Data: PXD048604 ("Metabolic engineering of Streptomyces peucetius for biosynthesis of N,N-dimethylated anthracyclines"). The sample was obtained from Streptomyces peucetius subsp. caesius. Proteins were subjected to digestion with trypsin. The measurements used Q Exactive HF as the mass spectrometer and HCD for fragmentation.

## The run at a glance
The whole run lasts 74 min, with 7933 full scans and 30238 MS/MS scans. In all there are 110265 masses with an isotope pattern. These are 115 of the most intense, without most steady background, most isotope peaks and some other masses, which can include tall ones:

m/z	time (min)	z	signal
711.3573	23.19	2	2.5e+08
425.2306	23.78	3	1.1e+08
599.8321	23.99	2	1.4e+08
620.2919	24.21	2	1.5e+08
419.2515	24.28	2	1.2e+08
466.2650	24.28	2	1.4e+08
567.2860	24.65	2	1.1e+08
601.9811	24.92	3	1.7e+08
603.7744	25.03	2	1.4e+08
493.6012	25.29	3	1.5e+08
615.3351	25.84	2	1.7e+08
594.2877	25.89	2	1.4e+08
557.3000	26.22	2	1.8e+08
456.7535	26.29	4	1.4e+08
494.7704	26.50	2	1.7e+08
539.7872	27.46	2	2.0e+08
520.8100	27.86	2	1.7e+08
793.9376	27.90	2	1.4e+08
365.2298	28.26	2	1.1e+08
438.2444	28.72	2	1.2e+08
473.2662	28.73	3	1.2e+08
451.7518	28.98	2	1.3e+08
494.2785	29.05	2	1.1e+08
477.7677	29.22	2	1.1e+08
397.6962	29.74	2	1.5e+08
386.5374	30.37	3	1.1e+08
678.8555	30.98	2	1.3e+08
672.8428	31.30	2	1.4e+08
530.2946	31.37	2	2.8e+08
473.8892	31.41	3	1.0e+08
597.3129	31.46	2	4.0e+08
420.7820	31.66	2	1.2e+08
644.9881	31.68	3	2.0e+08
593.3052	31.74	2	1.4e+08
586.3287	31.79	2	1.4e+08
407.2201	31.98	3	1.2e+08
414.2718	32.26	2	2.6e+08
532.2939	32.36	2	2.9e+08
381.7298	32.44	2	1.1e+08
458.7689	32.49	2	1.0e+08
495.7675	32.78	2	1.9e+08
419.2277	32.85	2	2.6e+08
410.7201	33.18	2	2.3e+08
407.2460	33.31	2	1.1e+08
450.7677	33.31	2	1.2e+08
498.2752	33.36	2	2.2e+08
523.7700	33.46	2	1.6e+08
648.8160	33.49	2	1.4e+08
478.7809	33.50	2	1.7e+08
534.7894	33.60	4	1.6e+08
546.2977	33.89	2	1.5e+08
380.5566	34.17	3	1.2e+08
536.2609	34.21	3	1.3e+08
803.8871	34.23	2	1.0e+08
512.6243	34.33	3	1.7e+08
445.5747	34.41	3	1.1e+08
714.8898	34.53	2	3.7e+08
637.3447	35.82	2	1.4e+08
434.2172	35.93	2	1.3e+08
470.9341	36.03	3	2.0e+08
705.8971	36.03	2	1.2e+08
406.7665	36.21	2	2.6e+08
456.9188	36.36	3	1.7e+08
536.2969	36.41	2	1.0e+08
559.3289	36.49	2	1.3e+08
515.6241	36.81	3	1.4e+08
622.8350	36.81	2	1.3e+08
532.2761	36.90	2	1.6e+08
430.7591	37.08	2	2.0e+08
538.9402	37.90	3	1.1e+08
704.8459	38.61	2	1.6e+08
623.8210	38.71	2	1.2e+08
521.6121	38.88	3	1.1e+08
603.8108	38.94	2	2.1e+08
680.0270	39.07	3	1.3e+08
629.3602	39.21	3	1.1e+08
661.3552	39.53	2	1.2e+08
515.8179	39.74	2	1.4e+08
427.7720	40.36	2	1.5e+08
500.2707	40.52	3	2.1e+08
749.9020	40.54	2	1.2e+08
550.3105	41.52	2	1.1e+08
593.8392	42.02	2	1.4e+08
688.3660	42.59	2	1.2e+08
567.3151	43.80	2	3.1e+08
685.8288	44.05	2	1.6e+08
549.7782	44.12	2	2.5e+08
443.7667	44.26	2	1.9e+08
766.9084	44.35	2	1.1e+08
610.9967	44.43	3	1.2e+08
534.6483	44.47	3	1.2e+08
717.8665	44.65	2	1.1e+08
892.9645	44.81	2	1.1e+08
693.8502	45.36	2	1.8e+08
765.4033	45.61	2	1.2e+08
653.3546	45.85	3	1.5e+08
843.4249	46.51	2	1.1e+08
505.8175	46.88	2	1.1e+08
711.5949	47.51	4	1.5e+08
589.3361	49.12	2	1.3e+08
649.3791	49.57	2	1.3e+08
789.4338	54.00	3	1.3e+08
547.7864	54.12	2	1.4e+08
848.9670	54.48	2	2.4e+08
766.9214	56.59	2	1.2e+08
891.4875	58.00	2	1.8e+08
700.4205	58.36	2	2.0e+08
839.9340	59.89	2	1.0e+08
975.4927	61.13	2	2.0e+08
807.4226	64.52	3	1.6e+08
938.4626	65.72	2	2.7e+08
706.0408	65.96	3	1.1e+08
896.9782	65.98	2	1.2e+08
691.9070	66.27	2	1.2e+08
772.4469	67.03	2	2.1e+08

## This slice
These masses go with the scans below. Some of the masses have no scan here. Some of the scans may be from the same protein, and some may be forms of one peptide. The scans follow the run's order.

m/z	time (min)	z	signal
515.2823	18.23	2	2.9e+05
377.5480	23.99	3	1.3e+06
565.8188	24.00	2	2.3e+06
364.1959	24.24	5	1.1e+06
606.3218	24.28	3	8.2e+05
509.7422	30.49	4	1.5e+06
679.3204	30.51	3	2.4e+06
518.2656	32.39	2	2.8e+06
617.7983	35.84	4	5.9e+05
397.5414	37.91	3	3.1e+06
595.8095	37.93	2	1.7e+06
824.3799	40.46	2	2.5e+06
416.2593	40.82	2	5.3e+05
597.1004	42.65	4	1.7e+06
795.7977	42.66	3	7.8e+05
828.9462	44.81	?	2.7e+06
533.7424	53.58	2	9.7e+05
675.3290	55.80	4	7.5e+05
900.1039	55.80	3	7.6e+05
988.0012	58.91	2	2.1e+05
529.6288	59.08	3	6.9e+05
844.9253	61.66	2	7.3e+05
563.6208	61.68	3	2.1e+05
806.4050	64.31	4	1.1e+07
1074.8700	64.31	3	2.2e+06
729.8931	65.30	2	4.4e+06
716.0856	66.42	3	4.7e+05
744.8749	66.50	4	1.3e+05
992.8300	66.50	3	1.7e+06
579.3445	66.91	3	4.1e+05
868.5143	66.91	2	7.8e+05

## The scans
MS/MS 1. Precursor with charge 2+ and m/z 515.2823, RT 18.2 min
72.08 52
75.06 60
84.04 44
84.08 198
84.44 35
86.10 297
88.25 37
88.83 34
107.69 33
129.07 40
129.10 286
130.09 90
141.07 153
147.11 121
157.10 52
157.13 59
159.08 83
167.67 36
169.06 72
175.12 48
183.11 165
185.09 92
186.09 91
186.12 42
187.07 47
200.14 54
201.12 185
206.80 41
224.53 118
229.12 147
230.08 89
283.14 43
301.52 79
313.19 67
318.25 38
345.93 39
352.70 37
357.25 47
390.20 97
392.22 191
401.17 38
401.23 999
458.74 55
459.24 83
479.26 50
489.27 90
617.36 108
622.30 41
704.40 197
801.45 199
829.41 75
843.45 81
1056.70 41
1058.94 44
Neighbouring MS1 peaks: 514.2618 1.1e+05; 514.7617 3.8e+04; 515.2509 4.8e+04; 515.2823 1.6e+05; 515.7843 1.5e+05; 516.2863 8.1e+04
Candidates, best first:
  LDPSKVNEK, probability 99%
Interpreted peaks: 72.08 (immonium V), 84.04 (immonium E-H2O), 84.08 (immonium K-NH3), 86.10 (immonium L/I), 129.10 (y1-H2O), 130.09 (y1-NH3), 147.11 (y1), 157.10 (internal-PS-CO), 185.09 (internal-PS), 201.12 (a2), 229.12 (b2), 313.19 (internal-PSK), 352.70 (y6^2), 390.20 (y3), 392.22 (y7-H2O^2), 401.23 (y7^2), 458.74 (y8^2), 489.27 (y4), 617.36 (y5), 704.40 (y6), 801.45 (y7)

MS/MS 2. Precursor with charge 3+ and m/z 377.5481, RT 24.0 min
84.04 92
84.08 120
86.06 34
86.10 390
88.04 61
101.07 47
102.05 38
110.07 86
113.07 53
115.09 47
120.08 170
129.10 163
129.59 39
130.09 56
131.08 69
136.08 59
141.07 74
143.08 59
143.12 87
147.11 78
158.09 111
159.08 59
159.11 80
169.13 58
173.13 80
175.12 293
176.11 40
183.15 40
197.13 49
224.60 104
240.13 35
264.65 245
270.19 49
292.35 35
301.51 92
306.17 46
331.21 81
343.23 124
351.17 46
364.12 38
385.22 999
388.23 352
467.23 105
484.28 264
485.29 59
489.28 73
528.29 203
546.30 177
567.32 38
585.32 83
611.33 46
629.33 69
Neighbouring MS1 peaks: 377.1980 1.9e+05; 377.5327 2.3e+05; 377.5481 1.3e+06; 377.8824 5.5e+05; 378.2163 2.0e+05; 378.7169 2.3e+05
Candidates, best first:
  RIDVTGTGGVR, probability 99%
Interpreted peaks: 86.10 (immonium L/I), 88.04 (immonium D), 131.08 (internal-TG-CO), 141.07 (internal-TG-H2O), 158.09 (y1-NH3), 159.08 (internal-TG), 175.12 (y1), 264.65 (y6-H2O^2), 270.19 (b2), 331.21 (y3), 385.22 (b3), 388.23 (y4), 484.28 (b4), 489.28 (y5), 528.29 (y6-H2O), 546.30 (y6), 567.32 (b5-H2O), 629.33 (y7-H2O)

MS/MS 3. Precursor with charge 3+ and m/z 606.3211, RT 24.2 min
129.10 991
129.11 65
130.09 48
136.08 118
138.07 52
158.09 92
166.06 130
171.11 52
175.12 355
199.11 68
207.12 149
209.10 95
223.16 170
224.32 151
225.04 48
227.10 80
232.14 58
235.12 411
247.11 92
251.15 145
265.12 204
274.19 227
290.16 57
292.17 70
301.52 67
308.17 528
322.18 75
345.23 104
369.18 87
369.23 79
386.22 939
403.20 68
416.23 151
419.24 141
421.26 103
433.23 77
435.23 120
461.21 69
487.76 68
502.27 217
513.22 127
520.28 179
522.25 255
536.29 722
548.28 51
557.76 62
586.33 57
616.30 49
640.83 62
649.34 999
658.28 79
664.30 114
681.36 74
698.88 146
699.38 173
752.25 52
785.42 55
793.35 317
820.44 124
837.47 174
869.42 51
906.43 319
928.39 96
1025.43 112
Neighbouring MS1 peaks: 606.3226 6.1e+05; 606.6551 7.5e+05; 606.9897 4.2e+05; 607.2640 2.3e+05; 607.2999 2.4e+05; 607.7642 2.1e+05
Candidates, best first:
  EYKVPEPHPSGARPPR, probability 90%
Interpreted peaks: 129.11 (immonium R), 136.08 (immonium Y), 158.09 (y1-NH3), 175.12 (y1), 265.12 (a2), 369.23 (y3), 403.20 (b3-H2O), 419.24 (y8^2), 461.21 (internal-PEPH), 487.76 (y9^2), 502.27 (b4-H2O), 520.28 (b4), 536.29 (y10^2), 640.83 (y12-NH3^2), 649.34 (y12^2), 698.88 (y13^2), 699.38 (y13^2 isotope), 820.44 (y8-NH3), 837.47 (y8)
Further peaks fit a co-eluting peptide: VAHIEYDPNR (2+), giving 171.11 (b2), 308.17 (b3), 386.22 (y3), 664.30 (y5), 793.35 (y6), 906.43 (y7)

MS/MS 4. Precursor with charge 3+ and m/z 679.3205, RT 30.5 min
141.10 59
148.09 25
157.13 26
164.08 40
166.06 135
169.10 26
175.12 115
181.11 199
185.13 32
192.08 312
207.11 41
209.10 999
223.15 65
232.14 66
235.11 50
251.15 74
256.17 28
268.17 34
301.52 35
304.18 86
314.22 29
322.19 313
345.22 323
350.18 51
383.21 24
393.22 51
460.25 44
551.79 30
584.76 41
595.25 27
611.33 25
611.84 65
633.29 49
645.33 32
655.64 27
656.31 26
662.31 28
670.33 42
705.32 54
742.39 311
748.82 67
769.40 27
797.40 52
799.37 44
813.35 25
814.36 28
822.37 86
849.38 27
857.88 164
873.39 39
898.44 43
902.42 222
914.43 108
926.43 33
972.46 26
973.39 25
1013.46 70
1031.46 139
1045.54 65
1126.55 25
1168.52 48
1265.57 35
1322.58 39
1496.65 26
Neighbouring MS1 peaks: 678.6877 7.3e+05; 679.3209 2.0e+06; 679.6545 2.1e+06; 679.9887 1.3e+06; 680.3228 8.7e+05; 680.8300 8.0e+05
Candidates, best first:
  AHLAFSSGPHEC[+57.0215]PGQDIGR, probability 99%
Interpreted peaks: 157.13 (internal-LA-CO), 175.12 (y1), 181.11 (a2), 185.13 (internal-LA), 209.10 (b2), 223.15 (internal-HL-CO), 232.14 (y2), 251.15 (internal-HL), 304.18 (b3-H2O), 322.19 (b3), 345.22 (y3), 393.22 (b4), 460.25 (y4), 584.76 (y10^2), 633.29 (y11^2), 645.33 (y6), 655.64 (y18^3), 705.32 (y13^2), 742.39 (y7), 748.82 (y14^2), 822.37 (y15^2), 857.88 (y16^2), 902.42 (y8), 914.43 (y17^2), 1013.46 (y9-H2O), 1031.46 (y9), 1168.52 (y10), 1265.57 (y11), 1496.65 (y14)

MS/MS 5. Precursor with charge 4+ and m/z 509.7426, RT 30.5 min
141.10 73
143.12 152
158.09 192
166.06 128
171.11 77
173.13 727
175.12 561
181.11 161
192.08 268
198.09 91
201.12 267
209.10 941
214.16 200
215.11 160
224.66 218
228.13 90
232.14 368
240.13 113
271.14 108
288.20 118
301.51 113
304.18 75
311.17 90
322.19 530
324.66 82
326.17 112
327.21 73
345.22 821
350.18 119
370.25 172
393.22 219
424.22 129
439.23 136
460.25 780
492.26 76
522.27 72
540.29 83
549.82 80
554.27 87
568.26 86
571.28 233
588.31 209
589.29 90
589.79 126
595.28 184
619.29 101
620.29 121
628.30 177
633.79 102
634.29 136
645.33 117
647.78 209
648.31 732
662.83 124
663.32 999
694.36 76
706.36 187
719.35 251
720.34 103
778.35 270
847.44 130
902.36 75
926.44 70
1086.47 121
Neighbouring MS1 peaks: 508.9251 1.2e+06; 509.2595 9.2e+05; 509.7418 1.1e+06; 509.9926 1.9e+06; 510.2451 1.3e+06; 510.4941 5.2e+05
Same neutral mass as scan 4, at another charge and at about the same time. The peaks in common include that scan's b2, b3, b4, y1, y2, y3, y4 and y6.
Candidates, best first:
  AHLAFSSGPHEC[+57.0215]PGQDIGR, probability 99%
Interpreted peaks: 143.12 (internal-IG-CO), 158.09 (y1-NH3), 171.11 (internal-IG), 175.12 (y1), 181.11 (a2), 209.10 (b2), 215.11 (y2-NH3), 232.14 (y2), 304.18 (b3-H2O), 322.19 (b3), 345.22 (y3), 393.22 (b4), 460.25 (y4), 540.29 (b5), 571.28 (y5-NH3), 588.31 (y5), 628.30 (y6-NH3), 645.33 (y6), 647.78 (b12^2)

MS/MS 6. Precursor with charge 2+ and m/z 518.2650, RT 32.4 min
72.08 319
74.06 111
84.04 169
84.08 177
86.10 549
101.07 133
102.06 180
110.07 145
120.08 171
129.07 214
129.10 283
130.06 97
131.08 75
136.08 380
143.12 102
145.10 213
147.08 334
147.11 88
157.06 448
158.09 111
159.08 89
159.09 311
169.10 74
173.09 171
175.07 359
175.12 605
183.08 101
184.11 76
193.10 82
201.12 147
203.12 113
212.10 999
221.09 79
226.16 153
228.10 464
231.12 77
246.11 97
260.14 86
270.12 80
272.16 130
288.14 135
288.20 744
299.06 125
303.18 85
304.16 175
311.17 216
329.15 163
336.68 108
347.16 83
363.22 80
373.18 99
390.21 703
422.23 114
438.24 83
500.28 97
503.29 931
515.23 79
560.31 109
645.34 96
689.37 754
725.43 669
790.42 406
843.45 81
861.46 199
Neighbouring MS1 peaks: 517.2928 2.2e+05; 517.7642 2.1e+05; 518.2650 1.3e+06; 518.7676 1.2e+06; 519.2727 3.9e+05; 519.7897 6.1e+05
Candidates, best first:
  SSATWLSQR, probability 99%
Interpreted peaks: 74.06 (immonium T), 84.04 (immonium Q-NH3), 86.10 (immonium L/I), 101.07 (immonium Q), 131.08 (internal-SA-CO), 145.10 (internal-AT-CO), 147.08 (a2), 157.06 (b2-H2O), 158.09 (y1-NH3), 159.08 (internal-SA), 159.09 (immonium W), 173.09 (internal-AT), 175.07 (b2), 175.12 (y1), 201.12 (internal-LS), 228.10 (b3-H2O), 246.11 (b3), 260.14 (internal-TW-CO), 270.12 (internal-TW-H2O), 288.14 (internal-TW), 303.18 (y2), 329.15 (b4-H2O), 336.68 (y5-NH3^2), 347.16 (b4), 373.18 (y3-NH3), 390.21 (y3), 422.23 (y7-H2O^2), 503.29 (y4), 515.23 (b5-H2O), 689.37 (y5), 790.42 (y6), 843.45 (y7-H2O), 861.46 (y7)

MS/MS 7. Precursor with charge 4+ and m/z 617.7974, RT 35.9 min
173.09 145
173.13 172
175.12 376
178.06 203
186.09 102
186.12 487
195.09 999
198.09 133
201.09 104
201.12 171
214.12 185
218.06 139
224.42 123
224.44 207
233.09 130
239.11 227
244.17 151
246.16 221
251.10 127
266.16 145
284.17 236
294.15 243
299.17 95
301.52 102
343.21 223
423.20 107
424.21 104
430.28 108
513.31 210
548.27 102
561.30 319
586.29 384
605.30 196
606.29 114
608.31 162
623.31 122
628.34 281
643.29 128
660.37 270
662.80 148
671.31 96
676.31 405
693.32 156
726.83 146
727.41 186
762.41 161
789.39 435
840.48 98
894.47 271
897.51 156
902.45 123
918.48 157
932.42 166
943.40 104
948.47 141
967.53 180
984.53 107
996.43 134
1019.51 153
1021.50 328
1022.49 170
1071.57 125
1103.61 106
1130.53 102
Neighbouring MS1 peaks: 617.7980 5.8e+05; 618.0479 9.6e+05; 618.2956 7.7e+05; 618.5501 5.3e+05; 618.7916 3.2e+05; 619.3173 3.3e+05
Candidates, best first:
  GHVETVHSFTNDQNLLDNYHK, probability 99%
Interpreted peaks: 195.09 (b2), 266.16 (a3), 284.17 (y2), 294.15 (b3), 423.20 (b4), 424.21 (b8^2), 548.27 (b10^2), 605.30 (b11^2), 623.31 (b6), 662.80 (b12^2), 676.31 (y5), 726.83 (b13^2), 789.39 (y6)
Further peaks fit a co-eluting peptide: YSSGLVDQPLR (2+), giving 175.12 (y1), 251.10 (b2), 513.31 (y4), 628.34 (y5), 727.41 (y6), 897.51 (y8), 1071.57 (y10)

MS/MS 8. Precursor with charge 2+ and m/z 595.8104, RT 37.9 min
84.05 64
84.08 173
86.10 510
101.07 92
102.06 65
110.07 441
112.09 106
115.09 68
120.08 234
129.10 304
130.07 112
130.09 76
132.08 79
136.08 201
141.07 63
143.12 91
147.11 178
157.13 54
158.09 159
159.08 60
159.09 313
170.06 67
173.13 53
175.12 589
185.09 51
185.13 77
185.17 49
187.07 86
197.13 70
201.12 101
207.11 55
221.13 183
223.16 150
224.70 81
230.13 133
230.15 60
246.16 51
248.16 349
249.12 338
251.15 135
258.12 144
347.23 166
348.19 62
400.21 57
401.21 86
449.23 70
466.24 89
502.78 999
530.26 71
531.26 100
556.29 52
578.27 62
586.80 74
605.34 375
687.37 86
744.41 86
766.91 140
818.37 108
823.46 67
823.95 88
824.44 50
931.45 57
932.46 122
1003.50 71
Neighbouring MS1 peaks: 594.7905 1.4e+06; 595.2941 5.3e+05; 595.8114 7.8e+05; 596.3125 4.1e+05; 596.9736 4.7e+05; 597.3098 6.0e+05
Candidates, best first:
  ADGWRPVFSR, probability 85%
Interpreted peaks: 112.09 (immonium R-NH3), 120.08 (immonium F), 158.09 (y1-NH3), 159.08 (a2), 159.09 (immonium W), 175.12 (y1), 187.07 (b2), 400.21 (internal-GWR), 502.78 (y8^2), 586.80 (precursor-H2O^2), 605.34 (y5), 744.41 (y6-NH3)

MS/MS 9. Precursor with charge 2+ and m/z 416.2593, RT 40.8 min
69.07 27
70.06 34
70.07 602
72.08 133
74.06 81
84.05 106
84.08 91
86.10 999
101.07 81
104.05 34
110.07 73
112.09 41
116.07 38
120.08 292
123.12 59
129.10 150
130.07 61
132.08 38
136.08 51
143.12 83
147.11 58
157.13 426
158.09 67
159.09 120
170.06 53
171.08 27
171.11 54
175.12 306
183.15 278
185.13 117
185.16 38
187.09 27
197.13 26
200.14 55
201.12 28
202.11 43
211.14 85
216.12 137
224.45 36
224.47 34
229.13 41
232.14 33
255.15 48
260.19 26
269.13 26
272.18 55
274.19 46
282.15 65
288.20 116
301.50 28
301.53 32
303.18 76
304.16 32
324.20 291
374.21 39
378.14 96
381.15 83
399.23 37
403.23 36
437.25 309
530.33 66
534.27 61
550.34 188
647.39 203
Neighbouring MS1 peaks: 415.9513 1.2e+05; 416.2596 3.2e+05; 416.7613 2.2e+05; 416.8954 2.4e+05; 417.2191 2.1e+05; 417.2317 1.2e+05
Candidates, best first:
  ALPLYVR, probability 98%
Interpreted peaks: 70.07 (immonium P), 72.08 (immonium V), 86.10 (immonium L/I), 112.09 (immonium R-NH3), 136.08 (immonium Y), 157.13 (a2), 158.09 (y1-NH3), 175.12 (y1), 183.15 (internal-LP-CO), 185.13 (b2), 211.14 (internal-LP), 274.19 (y2), 324.20 (y5^2), 374.21 (internal-PLY), 437.25 (y3), 550.34 (y4), 647.39 (y5)

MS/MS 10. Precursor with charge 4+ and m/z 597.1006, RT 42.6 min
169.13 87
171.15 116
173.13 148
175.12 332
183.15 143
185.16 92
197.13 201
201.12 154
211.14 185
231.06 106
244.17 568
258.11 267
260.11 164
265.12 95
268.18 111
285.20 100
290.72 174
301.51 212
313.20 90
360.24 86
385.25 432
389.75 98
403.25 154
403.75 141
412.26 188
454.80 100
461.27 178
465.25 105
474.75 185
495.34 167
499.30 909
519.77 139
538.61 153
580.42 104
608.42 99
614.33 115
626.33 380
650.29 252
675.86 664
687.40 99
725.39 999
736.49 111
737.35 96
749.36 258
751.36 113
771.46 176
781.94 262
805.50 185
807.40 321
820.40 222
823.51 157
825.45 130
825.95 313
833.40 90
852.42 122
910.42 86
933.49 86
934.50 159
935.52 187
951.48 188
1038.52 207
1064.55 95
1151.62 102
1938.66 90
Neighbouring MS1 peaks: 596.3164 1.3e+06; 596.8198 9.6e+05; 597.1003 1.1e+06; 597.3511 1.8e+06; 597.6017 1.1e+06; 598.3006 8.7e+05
Candidates, best first:
  KRPLLQSIVVGRPPTEDGPLGR, probability 99%
Interpreted peaks: 173.13 (internal-SI-CO), 175.12 (y1), 183.15 (internal-PL-CO), 201.12 (internal-SI), 211.14 (internal-PL), 268.18 (b2-NH3), 285.20 (b2), 313.20 (internal-VGR), 360.24 (b6-NH3^2), 403.25 (b7-H2O^2), 403.75 (b7-NH3^2), 412.26 (b7^2), 495.34 (b4), 499.30 (y5), 519.77 (y10^2), 608.42 (b5), 614.33 (y6), 626.33 (y12^2), 675.86 (y13^2), 725.39 (y14^2), 736.49 (b6), 781.94 (y15^2), 805.50 (b7-H2O), 823.51 (b7), 825.45 (y16^2), 1038.52 (y10)

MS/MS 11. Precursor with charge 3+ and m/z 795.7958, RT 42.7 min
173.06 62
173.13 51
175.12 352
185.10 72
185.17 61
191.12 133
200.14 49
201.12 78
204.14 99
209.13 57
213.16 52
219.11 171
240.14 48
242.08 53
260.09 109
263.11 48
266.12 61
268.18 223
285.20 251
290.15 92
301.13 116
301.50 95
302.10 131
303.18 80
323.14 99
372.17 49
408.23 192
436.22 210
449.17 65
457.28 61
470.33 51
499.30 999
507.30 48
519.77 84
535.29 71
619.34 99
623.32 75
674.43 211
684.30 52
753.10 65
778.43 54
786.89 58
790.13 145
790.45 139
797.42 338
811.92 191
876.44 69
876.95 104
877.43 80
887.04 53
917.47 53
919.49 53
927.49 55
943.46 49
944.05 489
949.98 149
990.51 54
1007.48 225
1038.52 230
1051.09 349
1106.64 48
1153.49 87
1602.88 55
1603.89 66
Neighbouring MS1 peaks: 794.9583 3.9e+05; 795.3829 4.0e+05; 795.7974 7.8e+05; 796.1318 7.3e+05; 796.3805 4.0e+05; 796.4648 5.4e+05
The same neutral mass as scan 10, at another charge and at about the same time. Shared peaks include that scan's b2, y1, y5, y10 and y10^2.
Candidates, best first:
  KRPLLQSIVVGRPPTEDGPLGR, probability 60%
Interpreted peaks: 173.06 (internal-DG), 173.13 (internal-SI-CO), 175.12 (y1), 185.17 (internal-IV-CO), 201.12 (internal-SI), 213.16 (internal-IV), 268.18 (b2-NH3), 285.20 (b2), 302.10 (internal-EDG), 499.30 (y5), 519.77 (y10^2), 674.43 (b12^2), 753.10 (y21^3), 944.05 (b17^2), 1038.52 (y10), 1051.09 (y20^2)

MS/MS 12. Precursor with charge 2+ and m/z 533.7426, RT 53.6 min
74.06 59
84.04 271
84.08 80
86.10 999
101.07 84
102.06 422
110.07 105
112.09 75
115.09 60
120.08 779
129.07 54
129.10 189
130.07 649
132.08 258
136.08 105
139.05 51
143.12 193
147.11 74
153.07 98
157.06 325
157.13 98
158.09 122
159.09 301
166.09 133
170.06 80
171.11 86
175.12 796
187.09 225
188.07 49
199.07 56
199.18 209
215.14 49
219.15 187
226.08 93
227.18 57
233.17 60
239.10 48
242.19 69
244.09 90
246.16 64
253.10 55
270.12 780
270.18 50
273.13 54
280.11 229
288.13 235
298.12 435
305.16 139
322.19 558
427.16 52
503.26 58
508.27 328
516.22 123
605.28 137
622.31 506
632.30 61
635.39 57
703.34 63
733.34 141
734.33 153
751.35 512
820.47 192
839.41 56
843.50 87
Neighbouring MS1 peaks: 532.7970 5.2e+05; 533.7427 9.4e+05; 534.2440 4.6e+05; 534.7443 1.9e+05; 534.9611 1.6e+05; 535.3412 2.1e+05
Candidates, best first:
  EWENWFR, probability 95%
Interpreted peaks: 84.04 (immonium E-H2O), 102.06 (a1), 112.09 (immonium R-NH3), 120.08 (immonium F), 158.09 (y1-NH3), 159.09 (immonium W), 175.12 (y1), 226.08 (internal-EN-H2O), 244.09 (internal-EN), 288.13 (a2), 298.12 (b2-H2O), 305.16 (y2-NH3), 322.19 (y2), 427.16 (b3-H2O), 508.27 (y3), 605.28 (y4-NH3), 622.31 (y4), 733.34 (y5-H2O), 751.35 (y5)

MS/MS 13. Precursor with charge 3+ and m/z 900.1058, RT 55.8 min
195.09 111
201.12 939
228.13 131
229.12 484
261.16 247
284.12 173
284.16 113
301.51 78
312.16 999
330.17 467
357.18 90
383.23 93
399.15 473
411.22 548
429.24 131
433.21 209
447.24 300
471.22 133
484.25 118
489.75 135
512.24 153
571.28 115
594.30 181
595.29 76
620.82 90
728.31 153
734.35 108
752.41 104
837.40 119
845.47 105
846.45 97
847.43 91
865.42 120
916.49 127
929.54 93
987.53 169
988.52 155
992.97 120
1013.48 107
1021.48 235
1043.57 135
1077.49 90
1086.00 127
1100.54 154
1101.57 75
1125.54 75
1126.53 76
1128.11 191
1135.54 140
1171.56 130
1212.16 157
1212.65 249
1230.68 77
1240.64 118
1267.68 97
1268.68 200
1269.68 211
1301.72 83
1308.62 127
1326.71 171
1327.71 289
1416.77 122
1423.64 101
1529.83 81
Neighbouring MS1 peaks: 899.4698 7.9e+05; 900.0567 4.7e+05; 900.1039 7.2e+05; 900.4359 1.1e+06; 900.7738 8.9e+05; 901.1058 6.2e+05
Candidates, best first:
  DLTVVEGPVDHLDHASYQQFWGGK, probability 99%
Interpreted peaks: 201.12 (a2), 229.12 (b2), 261.16 (y3), 284.12 (internal-EGP), 312.16 (b3-H2O), 330.17 (b3), 411.22 (b4-H2O), 429.24 (b4), 447.24 (y4), 594.30 (y5), 837.40 (y14^2), 992.97 (y17^2), 1013.48 (y8), 1021.48 (y18^2), 1077.49 (y19-NH3^2), 1086.00 (y19^2), 1126.53 (b20^2), 1135.54 (y20^2), 1171.56 (y10), 1308.62 (y11), 1423.64 (y12)

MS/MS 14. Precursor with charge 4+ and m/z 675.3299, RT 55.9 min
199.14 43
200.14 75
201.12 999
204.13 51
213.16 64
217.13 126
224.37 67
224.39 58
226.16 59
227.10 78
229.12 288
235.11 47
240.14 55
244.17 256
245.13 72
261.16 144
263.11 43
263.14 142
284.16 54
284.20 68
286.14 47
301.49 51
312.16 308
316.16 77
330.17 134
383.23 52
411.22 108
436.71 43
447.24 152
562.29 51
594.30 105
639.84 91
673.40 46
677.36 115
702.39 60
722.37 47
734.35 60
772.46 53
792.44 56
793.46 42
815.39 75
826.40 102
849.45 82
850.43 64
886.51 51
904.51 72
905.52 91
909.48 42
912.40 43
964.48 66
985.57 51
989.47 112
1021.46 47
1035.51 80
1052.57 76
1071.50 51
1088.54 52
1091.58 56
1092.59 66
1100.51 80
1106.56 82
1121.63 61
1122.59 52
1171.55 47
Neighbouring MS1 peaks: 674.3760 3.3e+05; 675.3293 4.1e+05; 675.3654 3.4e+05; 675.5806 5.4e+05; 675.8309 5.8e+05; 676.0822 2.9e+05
The same neutral mass as scan 13, in a different charge state and at about the same time. Shared peaks include that scan's b2, b3, y3, y4, y5, y10 and y18^2.
Candidates, best first:
  DLTVVEGPVDHLDHASYQQFWGGK, probability 90%
Interpreted peaks: 199.14 (internal-VV), 201.12 (a2), 204.13 (y2), 229.12 (b2), 261.16 (y3), 286.14 (internal-VEG), 312.16 (b3-H2O), 330.17 (b3), 411.22 (b4-H2O), 447.24 (y4), 594.30 (y5), 722.37 (y6), 850.43 (y7), 1021.46 (y18^2), 1100.51 (y9), 1171.55 (y10)

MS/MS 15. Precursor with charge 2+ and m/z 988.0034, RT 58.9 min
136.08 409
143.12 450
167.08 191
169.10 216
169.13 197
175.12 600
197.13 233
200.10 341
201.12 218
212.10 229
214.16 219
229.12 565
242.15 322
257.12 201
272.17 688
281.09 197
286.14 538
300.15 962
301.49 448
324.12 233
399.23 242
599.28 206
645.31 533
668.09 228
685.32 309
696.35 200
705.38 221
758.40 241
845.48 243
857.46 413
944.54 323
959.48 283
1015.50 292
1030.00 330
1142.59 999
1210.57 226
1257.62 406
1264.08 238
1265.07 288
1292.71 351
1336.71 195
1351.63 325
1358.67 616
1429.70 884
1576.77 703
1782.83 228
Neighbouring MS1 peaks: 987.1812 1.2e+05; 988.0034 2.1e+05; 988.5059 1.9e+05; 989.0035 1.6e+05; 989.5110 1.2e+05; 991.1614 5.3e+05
Candidates, best first:
  IDAVFATDGVEVLGC[+57.0215]GVPR, probability 99%
Interpreted peaks: 169.13 (internal-VP-CO), 175.12 (y1), 197.13 (internal-VP), 201.12 (a2), 229.12 (b2), 272.17 (y2), 286.14 (internal-DAV), 300.15 (b3), 399.23 (b4), 645.31 (y6), 758.40 (y7), 857.46 (y8), 1142.59 (y11), 1257.62 (y12), 1358.67 (y13), 1429.70 (y14), 1576.77 (y15)

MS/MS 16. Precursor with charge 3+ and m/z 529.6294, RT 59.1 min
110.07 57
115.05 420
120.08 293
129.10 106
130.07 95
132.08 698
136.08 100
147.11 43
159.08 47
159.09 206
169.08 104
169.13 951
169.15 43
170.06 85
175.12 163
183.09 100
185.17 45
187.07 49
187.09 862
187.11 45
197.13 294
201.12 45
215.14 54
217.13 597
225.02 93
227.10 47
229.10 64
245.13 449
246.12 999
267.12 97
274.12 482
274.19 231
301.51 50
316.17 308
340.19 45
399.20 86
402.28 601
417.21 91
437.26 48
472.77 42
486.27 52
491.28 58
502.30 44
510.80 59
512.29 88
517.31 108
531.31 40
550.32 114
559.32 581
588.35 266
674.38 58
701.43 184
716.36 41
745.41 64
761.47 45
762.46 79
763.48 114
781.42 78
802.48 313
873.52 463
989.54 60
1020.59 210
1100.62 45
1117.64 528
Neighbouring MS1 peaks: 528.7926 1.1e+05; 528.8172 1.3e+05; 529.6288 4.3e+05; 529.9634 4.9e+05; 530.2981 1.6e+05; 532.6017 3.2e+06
Candidates, best first:
  SWPVPFATLADVRK, probability 99%
Interpreted peaks: 120.08 (immonium F), 129.10 (y1-H2O), 147.11 (y1), 159.09 (immonium W), 169.13 (internal-PV-CO), 197.13 (internal-PV), 215.14 (internal-TL), 217.13 (internal-PF-CO), 245.13 (internal-PF), 246.12 (a2), 274.12 (b2), 316.17 (internal-PFA), 402.28 (y3), 417.21 (internal-PFAT), 437.26 (y8^2), 510.80 (y9^2), 512.29 (internal-PVPFA), 517.31 (y4), 550.32 (y10-H2O^2), 559.32 (y10^2), 588.35 (y5), 701.43 (y6), 802.48 (y7), 873.52 (y8), 1020.59 (y9), 1117.64 (y10)

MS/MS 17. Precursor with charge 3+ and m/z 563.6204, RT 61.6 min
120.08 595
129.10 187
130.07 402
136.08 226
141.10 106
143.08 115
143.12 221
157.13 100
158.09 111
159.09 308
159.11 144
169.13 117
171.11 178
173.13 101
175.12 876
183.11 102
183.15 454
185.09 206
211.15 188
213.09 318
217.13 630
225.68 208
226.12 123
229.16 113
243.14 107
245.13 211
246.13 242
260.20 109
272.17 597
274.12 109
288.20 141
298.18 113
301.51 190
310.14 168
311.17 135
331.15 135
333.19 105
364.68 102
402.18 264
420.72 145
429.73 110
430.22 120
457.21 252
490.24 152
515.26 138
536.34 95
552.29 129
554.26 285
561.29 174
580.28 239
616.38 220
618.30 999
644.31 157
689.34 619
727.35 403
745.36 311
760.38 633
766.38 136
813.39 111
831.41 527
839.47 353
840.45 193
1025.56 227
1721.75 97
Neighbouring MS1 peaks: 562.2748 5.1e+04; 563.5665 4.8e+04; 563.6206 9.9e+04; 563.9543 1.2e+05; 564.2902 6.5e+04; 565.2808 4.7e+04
Candidates, best first:
  C[+57.0215]LGALETLAAAGAWER, probability 99%
Interpreted peaks: 158.09 (y1-NH3), 159.09 (immonium W), 175.12 (y1), 246.13 (a2), 274.12 (b2), 331.15 (b3), 402.18 (b4), 490.24 (y3), 515.26 (b5), 561.29 (y4), 618.30 (y5), 644.31 (b6), 689.34 (y6), 727.35 (b7-H2O), 745.36 (b7), 760.38 (y7), 813.39 (y8-H2O), 831.41 (y8)

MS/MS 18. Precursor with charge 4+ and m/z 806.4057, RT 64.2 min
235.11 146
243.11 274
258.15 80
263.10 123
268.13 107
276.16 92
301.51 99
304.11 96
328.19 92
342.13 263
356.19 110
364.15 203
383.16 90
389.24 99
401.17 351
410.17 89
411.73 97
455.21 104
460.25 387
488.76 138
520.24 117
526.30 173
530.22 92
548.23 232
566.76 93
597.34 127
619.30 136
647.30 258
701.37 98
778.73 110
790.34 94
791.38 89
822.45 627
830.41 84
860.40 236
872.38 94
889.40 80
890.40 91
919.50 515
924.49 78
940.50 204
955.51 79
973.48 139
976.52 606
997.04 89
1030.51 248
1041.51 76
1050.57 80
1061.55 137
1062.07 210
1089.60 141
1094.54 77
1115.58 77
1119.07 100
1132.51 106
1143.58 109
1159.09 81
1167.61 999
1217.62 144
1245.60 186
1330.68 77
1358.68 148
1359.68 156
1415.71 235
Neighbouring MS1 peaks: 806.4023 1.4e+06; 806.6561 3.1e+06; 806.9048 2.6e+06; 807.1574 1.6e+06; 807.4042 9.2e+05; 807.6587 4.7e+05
Candidates, best first:
  AGNPSTDFVPDEIVDRFC[+57.0215]LLGPPQAHIEK, probability 99%
Interpreted peaks: 235.11 (internal-DF-CO), 243.11 (b3), 258.15 (y2-H2O), 263.10 (internal-DF), 276.16 (y2), 304.11 (internal-STD), 328.19 (internal-IVD), 342.13 (internal-PDE), 364.15 (internal-TDF), 389.24 (y3), 401.17 (internal-PSTD), 410.17 (b5-NH3), 411.73 (y7^2), 455.21 (internal-PDEI), 460.25 (y8^2), 488.76 (y9^2), 526.30 (y4), 548.23 (internal-PSTDF), 597.34 (y5), 647.30 (internal-PSTDFV), 778.73 (y20^3), 790.34 (b8), 822.45 (y7), 872.38 (b9-NH3), 889.40 (b9), 890.40 (b9 isotope), 919.50 (y8), 940.50 (y16^2), 976.52 (y9), 997.04 (y17^2), 1061.55 (y18^2), 1089.60 (y10), 1119.07 (y19^2), 1159.09 (y20-NH3^2), 1167.61 (y20^2)

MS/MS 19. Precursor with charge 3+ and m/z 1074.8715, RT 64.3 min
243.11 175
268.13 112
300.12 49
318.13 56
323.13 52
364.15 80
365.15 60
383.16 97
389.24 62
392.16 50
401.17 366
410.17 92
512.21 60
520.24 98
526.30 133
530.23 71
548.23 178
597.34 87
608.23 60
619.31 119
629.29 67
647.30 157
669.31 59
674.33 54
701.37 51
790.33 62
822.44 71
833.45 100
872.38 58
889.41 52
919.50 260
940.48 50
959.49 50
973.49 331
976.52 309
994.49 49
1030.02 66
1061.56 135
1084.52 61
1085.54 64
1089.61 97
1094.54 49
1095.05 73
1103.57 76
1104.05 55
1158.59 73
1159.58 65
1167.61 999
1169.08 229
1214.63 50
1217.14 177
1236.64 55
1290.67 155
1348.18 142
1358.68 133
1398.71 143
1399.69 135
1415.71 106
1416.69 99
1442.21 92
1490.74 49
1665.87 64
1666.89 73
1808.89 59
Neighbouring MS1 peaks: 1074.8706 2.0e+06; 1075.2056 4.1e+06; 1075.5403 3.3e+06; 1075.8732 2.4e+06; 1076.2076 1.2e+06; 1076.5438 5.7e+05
Same neutral mass as scan 18, at another charge and at about the same time. Shared peaks include that scan's y5, y7, y8, y9, y10, y16^2, y18^2 and y20^2.
Candidates, best first:
  AGNPSTDFVPDEIVDRFC[+57.0215]LLGPPQAHIEK, probability 99%
Interpreted peaks: 243.11 (b3), 323.13 (b4-NH3), 364.15 (internal-TDF), 389.24 (y3), 401.17 (internal-PSTD), 410.17 (b5-NH3), 526.30 (y4), 548.23 (internal-PSTDF), 597.34 (y5), 647.30 (internal-PSTDFV), 669.31 (internal-PDEIVD), 790.33 (b8), 822.44 (y7), 833.45 (y14^2), 872.38 (b9-NH3), 889.41 (b9), 919.50 (y8), 940.48 (y16^2), 959.49 (y9-NH3), 976.52 (y9), 1061.56 (y18^2), 1089.61 (y10), 1158.59 (y20-H2O^2), 1167.61 (y20^2), 1217.14 (y21^2), 1290.67 (y22^2), 1348.18 (y23^2), 1398.71 (y24^2), 1442.21 (y25^2), 1490.74 (y26^2), 1665.87 (y14), 1666.89 (y14 isotope)

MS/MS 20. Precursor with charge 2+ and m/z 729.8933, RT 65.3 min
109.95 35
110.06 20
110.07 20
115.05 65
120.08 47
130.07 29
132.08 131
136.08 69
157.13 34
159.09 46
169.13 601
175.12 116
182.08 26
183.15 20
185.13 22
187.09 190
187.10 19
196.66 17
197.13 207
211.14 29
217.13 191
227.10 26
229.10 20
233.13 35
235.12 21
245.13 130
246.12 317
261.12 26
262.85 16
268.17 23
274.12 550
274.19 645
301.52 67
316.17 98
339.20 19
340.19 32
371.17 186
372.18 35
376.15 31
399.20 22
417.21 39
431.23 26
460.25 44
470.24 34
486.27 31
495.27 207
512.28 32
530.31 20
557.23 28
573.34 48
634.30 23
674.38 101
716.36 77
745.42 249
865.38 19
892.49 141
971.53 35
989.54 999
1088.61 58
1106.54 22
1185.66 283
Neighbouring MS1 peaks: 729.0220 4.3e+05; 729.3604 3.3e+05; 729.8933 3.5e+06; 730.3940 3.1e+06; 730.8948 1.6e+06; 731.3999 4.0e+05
Relative to scan 16, this peptide measures about 128.09 Da lighter. Shared peaks include that scan's b2. Moved by the same mass: scan 16's y3 to 274.19 (y2 here), y5 to 460.25 (y4 here), y6 to 573.34 (y5 here), y7 to 674.38 (y6 here), y8 to 745.42 (y7 here).
Candidates, best first:
  SWPVPFATLADVR, probability 99%
Interpreted peaks: 120.08 (immonium F), 157.13 (internal-LA-CO), 159.09 (immonium W), 169.13 (internal-PV-CO), 175.12 (y1), 185.13 (internal-LA), 197.13 (internal-PV), 217.13 (internal-PF-CO), 245.13 (internal-PF), 246.12 (a2), 274.12 (b2), 274.19 (y2), 316.17 (internal-PFA), 371.17 (b3), 417.21 (internal-PFAT), 460.25 (y4), 470.24 (b4), 486.27 (y9-H2O^2), 495.27 (y9^2), 512.28 (internal-PVPFA), 573.34 (y5), 674.38 (y6), 745.42 (y7), 892.49 (y8), 971.53 (y9-H2O), 989.54 (y9), 1088.61 (y10), 1185.66 (y11)

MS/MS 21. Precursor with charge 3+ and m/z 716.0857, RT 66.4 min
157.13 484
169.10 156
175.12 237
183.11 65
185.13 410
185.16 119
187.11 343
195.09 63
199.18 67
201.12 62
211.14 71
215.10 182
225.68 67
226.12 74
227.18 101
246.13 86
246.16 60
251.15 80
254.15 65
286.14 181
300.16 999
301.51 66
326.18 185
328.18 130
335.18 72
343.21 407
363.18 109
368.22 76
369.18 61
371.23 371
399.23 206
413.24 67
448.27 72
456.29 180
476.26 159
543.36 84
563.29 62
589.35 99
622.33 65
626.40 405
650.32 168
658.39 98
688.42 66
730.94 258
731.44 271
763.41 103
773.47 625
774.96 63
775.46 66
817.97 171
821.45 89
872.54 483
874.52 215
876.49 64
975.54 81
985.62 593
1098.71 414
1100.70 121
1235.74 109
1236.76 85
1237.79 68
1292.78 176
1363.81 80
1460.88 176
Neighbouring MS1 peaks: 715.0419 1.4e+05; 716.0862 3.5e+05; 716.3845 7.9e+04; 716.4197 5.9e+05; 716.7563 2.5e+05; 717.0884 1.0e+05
Candidates, best first:
  LADVLSSPAGHLLVFGLLPAR, probability 99%
Interpreted peaks: 157.13 (a2), 169.10 (internal-PA), 175.12 (y1), 183.11 (internal-LS-H2O), 185.13 (b2), 187.11 (internal-DV-CO), 195.09 (internal-GH), 199.18 (internal-LL-CO), 201.12 (internal-LS), 211.14 (internal-LP), 215.10 (internal-DV), 226.12 (internal-PAG), 227.18 (internal-LL), 246.16 (y2), 251.15 (internal-HL), 286.14 (internal-ADV), 300.16 (b3), 326.18 (y3-NH3), 328.18 (internal-DVL), 343.21 (y3), 363.18 (internal-PAGH), 371.23 (a4), 399.23 (b4), 456.29 (y4), 476.26 (internal-PAGHL), 589.35 (internal-PAGHLL), 626.40 (y6), 730.94 (y14^2), 731.44 (y14^2 isotope), 773.47 (y7), 817.97 (y16^2), 872.54 (y8), 874.52 (y17^2), 985.62 (y9), 1098.71 (y10), 1292.78 (y12), 1363.81 (y13), 1460.88 (y14)

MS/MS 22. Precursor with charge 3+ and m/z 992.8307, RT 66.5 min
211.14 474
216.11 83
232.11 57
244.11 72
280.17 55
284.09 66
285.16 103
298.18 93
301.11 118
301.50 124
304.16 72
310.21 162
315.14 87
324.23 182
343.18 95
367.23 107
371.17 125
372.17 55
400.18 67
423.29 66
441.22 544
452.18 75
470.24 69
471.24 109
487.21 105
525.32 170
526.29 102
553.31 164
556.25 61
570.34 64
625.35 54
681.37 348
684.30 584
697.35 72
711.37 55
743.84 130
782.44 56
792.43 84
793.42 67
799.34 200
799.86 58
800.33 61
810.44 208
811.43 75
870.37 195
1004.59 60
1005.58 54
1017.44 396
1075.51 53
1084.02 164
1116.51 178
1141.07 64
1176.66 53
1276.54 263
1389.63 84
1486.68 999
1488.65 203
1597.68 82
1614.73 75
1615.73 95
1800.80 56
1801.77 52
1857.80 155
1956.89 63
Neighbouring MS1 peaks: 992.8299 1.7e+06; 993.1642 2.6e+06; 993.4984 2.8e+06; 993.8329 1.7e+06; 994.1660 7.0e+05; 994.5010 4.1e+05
Candidates, best first:
  VGQDSPLLPIVGWQPIC[+57.0215]VFADGADHER, probability 99%
Interpreted peaks: 211.14 (internal-PL), 280.17 (internal-SPL-H2O), 285.16 (b3), 298.18 (internal-SPL), 301.11 (internal-GQD), 304.16 (y2), 310.21 (internal-PIV), 315.14 (internal-WQ), 324.23 (internal-PLL), 343.18 (internal-VGW), 367.23 (internal-PIVG), 371.17 (internal-PIC[+57.0215]), 372.17 (internal-GWQ), 400.18 (b4), 423.29 (internal-LPIV), 441.22 (y3), 470.24 (internal-PIC[+57.0215]V), 487.21 (b5), 553.31 (internal-PIVGW), 556.25 (y4), 681.37 (internal-PIVGWQ), 684.30 (y6), 697.35 (b7), 743.84 (y13^2), 782.44 (a8), 792.43 (b8-H2O), 793.42 (b8-NH3), 799.34 (y7), 810.44 (b8), 870.37 (y8), 1017.44 (y9), 1075.51 (y19-NH3^2), 1084.02 (y19^2), 1116.51 (y10), 1176.66 (b12), 1276.54 (y11), 1389.63 (y12), 1486.68 (y13), 1597.68 (y14-NH3), 1614.73 (y14), 1615.73 (y14 isotope), 1800.80 (y15), 1857.80 (y16), 1956.89 (y17)

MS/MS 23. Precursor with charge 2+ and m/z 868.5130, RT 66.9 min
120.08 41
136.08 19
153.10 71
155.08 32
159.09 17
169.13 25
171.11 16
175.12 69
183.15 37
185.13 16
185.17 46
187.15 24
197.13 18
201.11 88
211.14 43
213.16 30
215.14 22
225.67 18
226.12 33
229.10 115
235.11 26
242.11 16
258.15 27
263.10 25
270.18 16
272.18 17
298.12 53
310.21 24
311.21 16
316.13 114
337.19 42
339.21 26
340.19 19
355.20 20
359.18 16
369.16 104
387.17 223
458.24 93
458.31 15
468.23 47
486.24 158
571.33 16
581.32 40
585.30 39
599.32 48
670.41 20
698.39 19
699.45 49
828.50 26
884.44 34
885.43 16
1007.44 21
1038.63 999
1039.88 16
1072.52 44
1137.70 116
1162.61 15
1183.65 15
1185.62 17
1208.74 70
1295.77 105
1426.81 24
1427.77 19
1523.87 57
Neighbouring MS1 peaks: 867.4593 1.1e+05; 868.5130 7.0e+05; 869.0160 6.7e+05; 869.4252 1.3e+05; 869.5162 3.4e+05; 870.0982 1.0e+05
Candidates, best first:
  VLPMSAVPLELQALVR, probability 99%
Interpreted peaks: 169.13 (internal-VP-CO), 171.11 (internal-AV), 175.12 (y1), 183.15 (internal-LP-CO), 185.13 (internal-AL), 185.17 (a2), 197.13 (internal-VP), 201.11 (internal-PM-CO), 211.14 (internal-LP), 213.16 (b2), 229.10 (internal-PM), 258.15 (internal-SAV), 298.12 (internal-PMS-H2O), 310.21 (b3), 316.13 (internal-PMS), 340.19 (internal-PLE), 355.20 (internal-SAVP), 387.17 (internal-PMSA), 458.31 (y4), 486.24 (internal-PMSAV), 571.33 (a6), 581.32 (b6-H2O), 599.32 (b6), 698.39 (b7), 699.45 (y6), 828.50 (y7), 1038.63 (y9), 1137.70 (y10), 1208.74 (y11), 1295.77 (y12), 1426.81 (y13), 1523.87 (y14)

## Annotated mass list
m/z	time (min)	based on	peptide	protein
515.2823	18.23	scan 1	LDPSKVNEK	Isoprenyl transferase (A0ABY6I7S5)
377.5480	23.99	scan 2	RIDVTGTGGVR	Alpha/beta hydrolase (A0ABY6IHQ8)
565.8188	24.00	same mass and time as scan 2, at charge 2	RIDVTGTGGVR	Alpha/beta hydrolase (A0ABY6IHQ8)
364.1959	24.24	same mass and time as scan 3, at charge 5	EYKVPEPHPSGARPPR	Isoprenyl transferase (A0ABY6I7S5)
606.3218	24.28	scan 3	EYKVPEPHPSGARPPR	Isoprenyl transferase (A0ABY6I7S5)
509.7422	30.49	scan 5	AHLAFSSGPHEC[+57.0215]PGQDIGR	Putative cytochrome P450 (Q70AS6)
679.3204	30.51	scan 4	AHLAFSSGPHEC[+57.0215]PGQDIGR	Putative cytochrome P450 (Q70AS6)
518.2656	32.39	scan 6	SSATWLSQR	Putative cytochrome P450 (Q70AS6)
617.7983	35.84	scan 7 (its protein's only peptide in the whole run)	GHVETVHSFTNDQNLLDNYHK	Glyceraldehyde-3-phosphate dehydrogenase (A0ABY6IJC7) (rests on one peptide)
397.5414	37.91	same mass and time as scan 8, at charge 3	ADGWRPVFSR	Alpha/beta hydrolase (A0ABY6IHQ8)
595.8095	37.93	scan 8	ADGWRPVFSR	Alpha/beta hydrolase (A0ABY6IHQ8)
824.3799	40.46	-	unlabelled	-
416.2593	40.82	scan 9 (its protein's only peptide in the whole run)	ALPLYVR	DUF4034 domain-containing protein (A0ABY6IIW5) (rests on one peptide)
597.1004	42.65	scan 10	KRPLLQSIVVGRPPTEDGPLGR	Menaquinone biosynthesis decarboxylase (A0ABY6IAH6)
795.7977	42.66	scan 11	KRPLLQSIVVGRPPTEDGPLGR (uncertain)	Menaquinone biosynthesis decarboxylase (A0ABY6IAH6), if the peptide is right
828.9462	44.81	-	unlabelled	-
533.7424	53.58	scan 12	EWENWFR	Alpha/beta hydrolase (A0ABY6IHQ8)
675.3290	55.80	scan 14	DLTVVEGPVDHLDHASYQQFWGGK	Menaquinone biosynthesis decarboxylase (A0ABY6IAH6)
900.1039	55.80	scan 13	DLTVVEGPVDHLDHASYQQFWGGK	Menaquinone biosynthesis decarboxylase (A0ABY6IAH6)
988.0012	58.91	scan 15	IDAVFATDGVEVLGC[+57.0215]GVPR	-
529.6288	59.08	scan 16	SWPVPFATLADVRK	Alpha/beta hydrolase (A0ABY6IHQ8)
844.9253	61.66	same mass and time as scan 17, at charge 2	C[+57.0215]LGALETLAAAGAWER	-
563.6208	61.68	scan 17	C[+57.0215]LGALETLAAAGAWER	-
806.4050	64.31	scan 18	AGNPSTDFVPDEIVDRFC[+57.0215]LLGPPQAHIEK	-
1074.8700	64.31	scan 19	AGNPSTDFVPDEIVDRFC[+57.0215]LLGPPQAHIEK	-
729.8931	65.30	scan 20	SWPVPFATLADVR	Alpha/beta hydrolase (A0ABY6IHQ8)
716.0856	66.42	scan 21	LADVLSSPAGHLLVFGLLPAR	-
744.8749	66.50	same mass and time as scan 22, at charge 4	VGQDSPLLPIVGWQPIC[+57.0215]VFADGADHER	Putative cytochrome P450 (Q70AS6)
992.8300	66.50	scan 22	VGQDSPLLPIVGWQPIC[+57.0215]VFADGADHER	Putative cytochrome P450 (Q70AS6)
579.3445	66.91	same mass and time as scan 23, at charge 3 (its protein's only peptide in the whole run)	VLPMSAVPLELQALVR	yvcK (rests on one peptide)
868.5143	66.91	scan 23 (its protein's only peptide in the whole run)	VLPMSAVPLELQALVR	yvcK (rests on one peptide)

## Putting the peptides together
- Scans 1 and 3: 2 peptides of Isoprenyl transferase (OGH68_11390, A0ABY6I7S5). These scans cover residues 13-28 and 184-192 of its 281 residues.
- Scans 2, 8, 12, 16 and 20: 5 peptides of Alpha/beta hydrolase (OGH68_15795, A0ABY6IHQ8). These scans cover residues 4-14, 145-165 and 193-202 of its 287 residues.
- Scans 4, 5, 6 and 22: 3 peptides of Putative cytochrome P450 (cyp0618, Q70AS6). These scans cover residues 99-125, 356-374 and 402-410 of its 476 residues.
- Scans 10, 13 and 14: 2 peptides of Menaquinone biosynthesis decarboxylase (OGH68_21035, A0ABY6IAH6). These scans cover residues 305-326 and 417-440 of its 483 residues. Scan 11 may belong here too.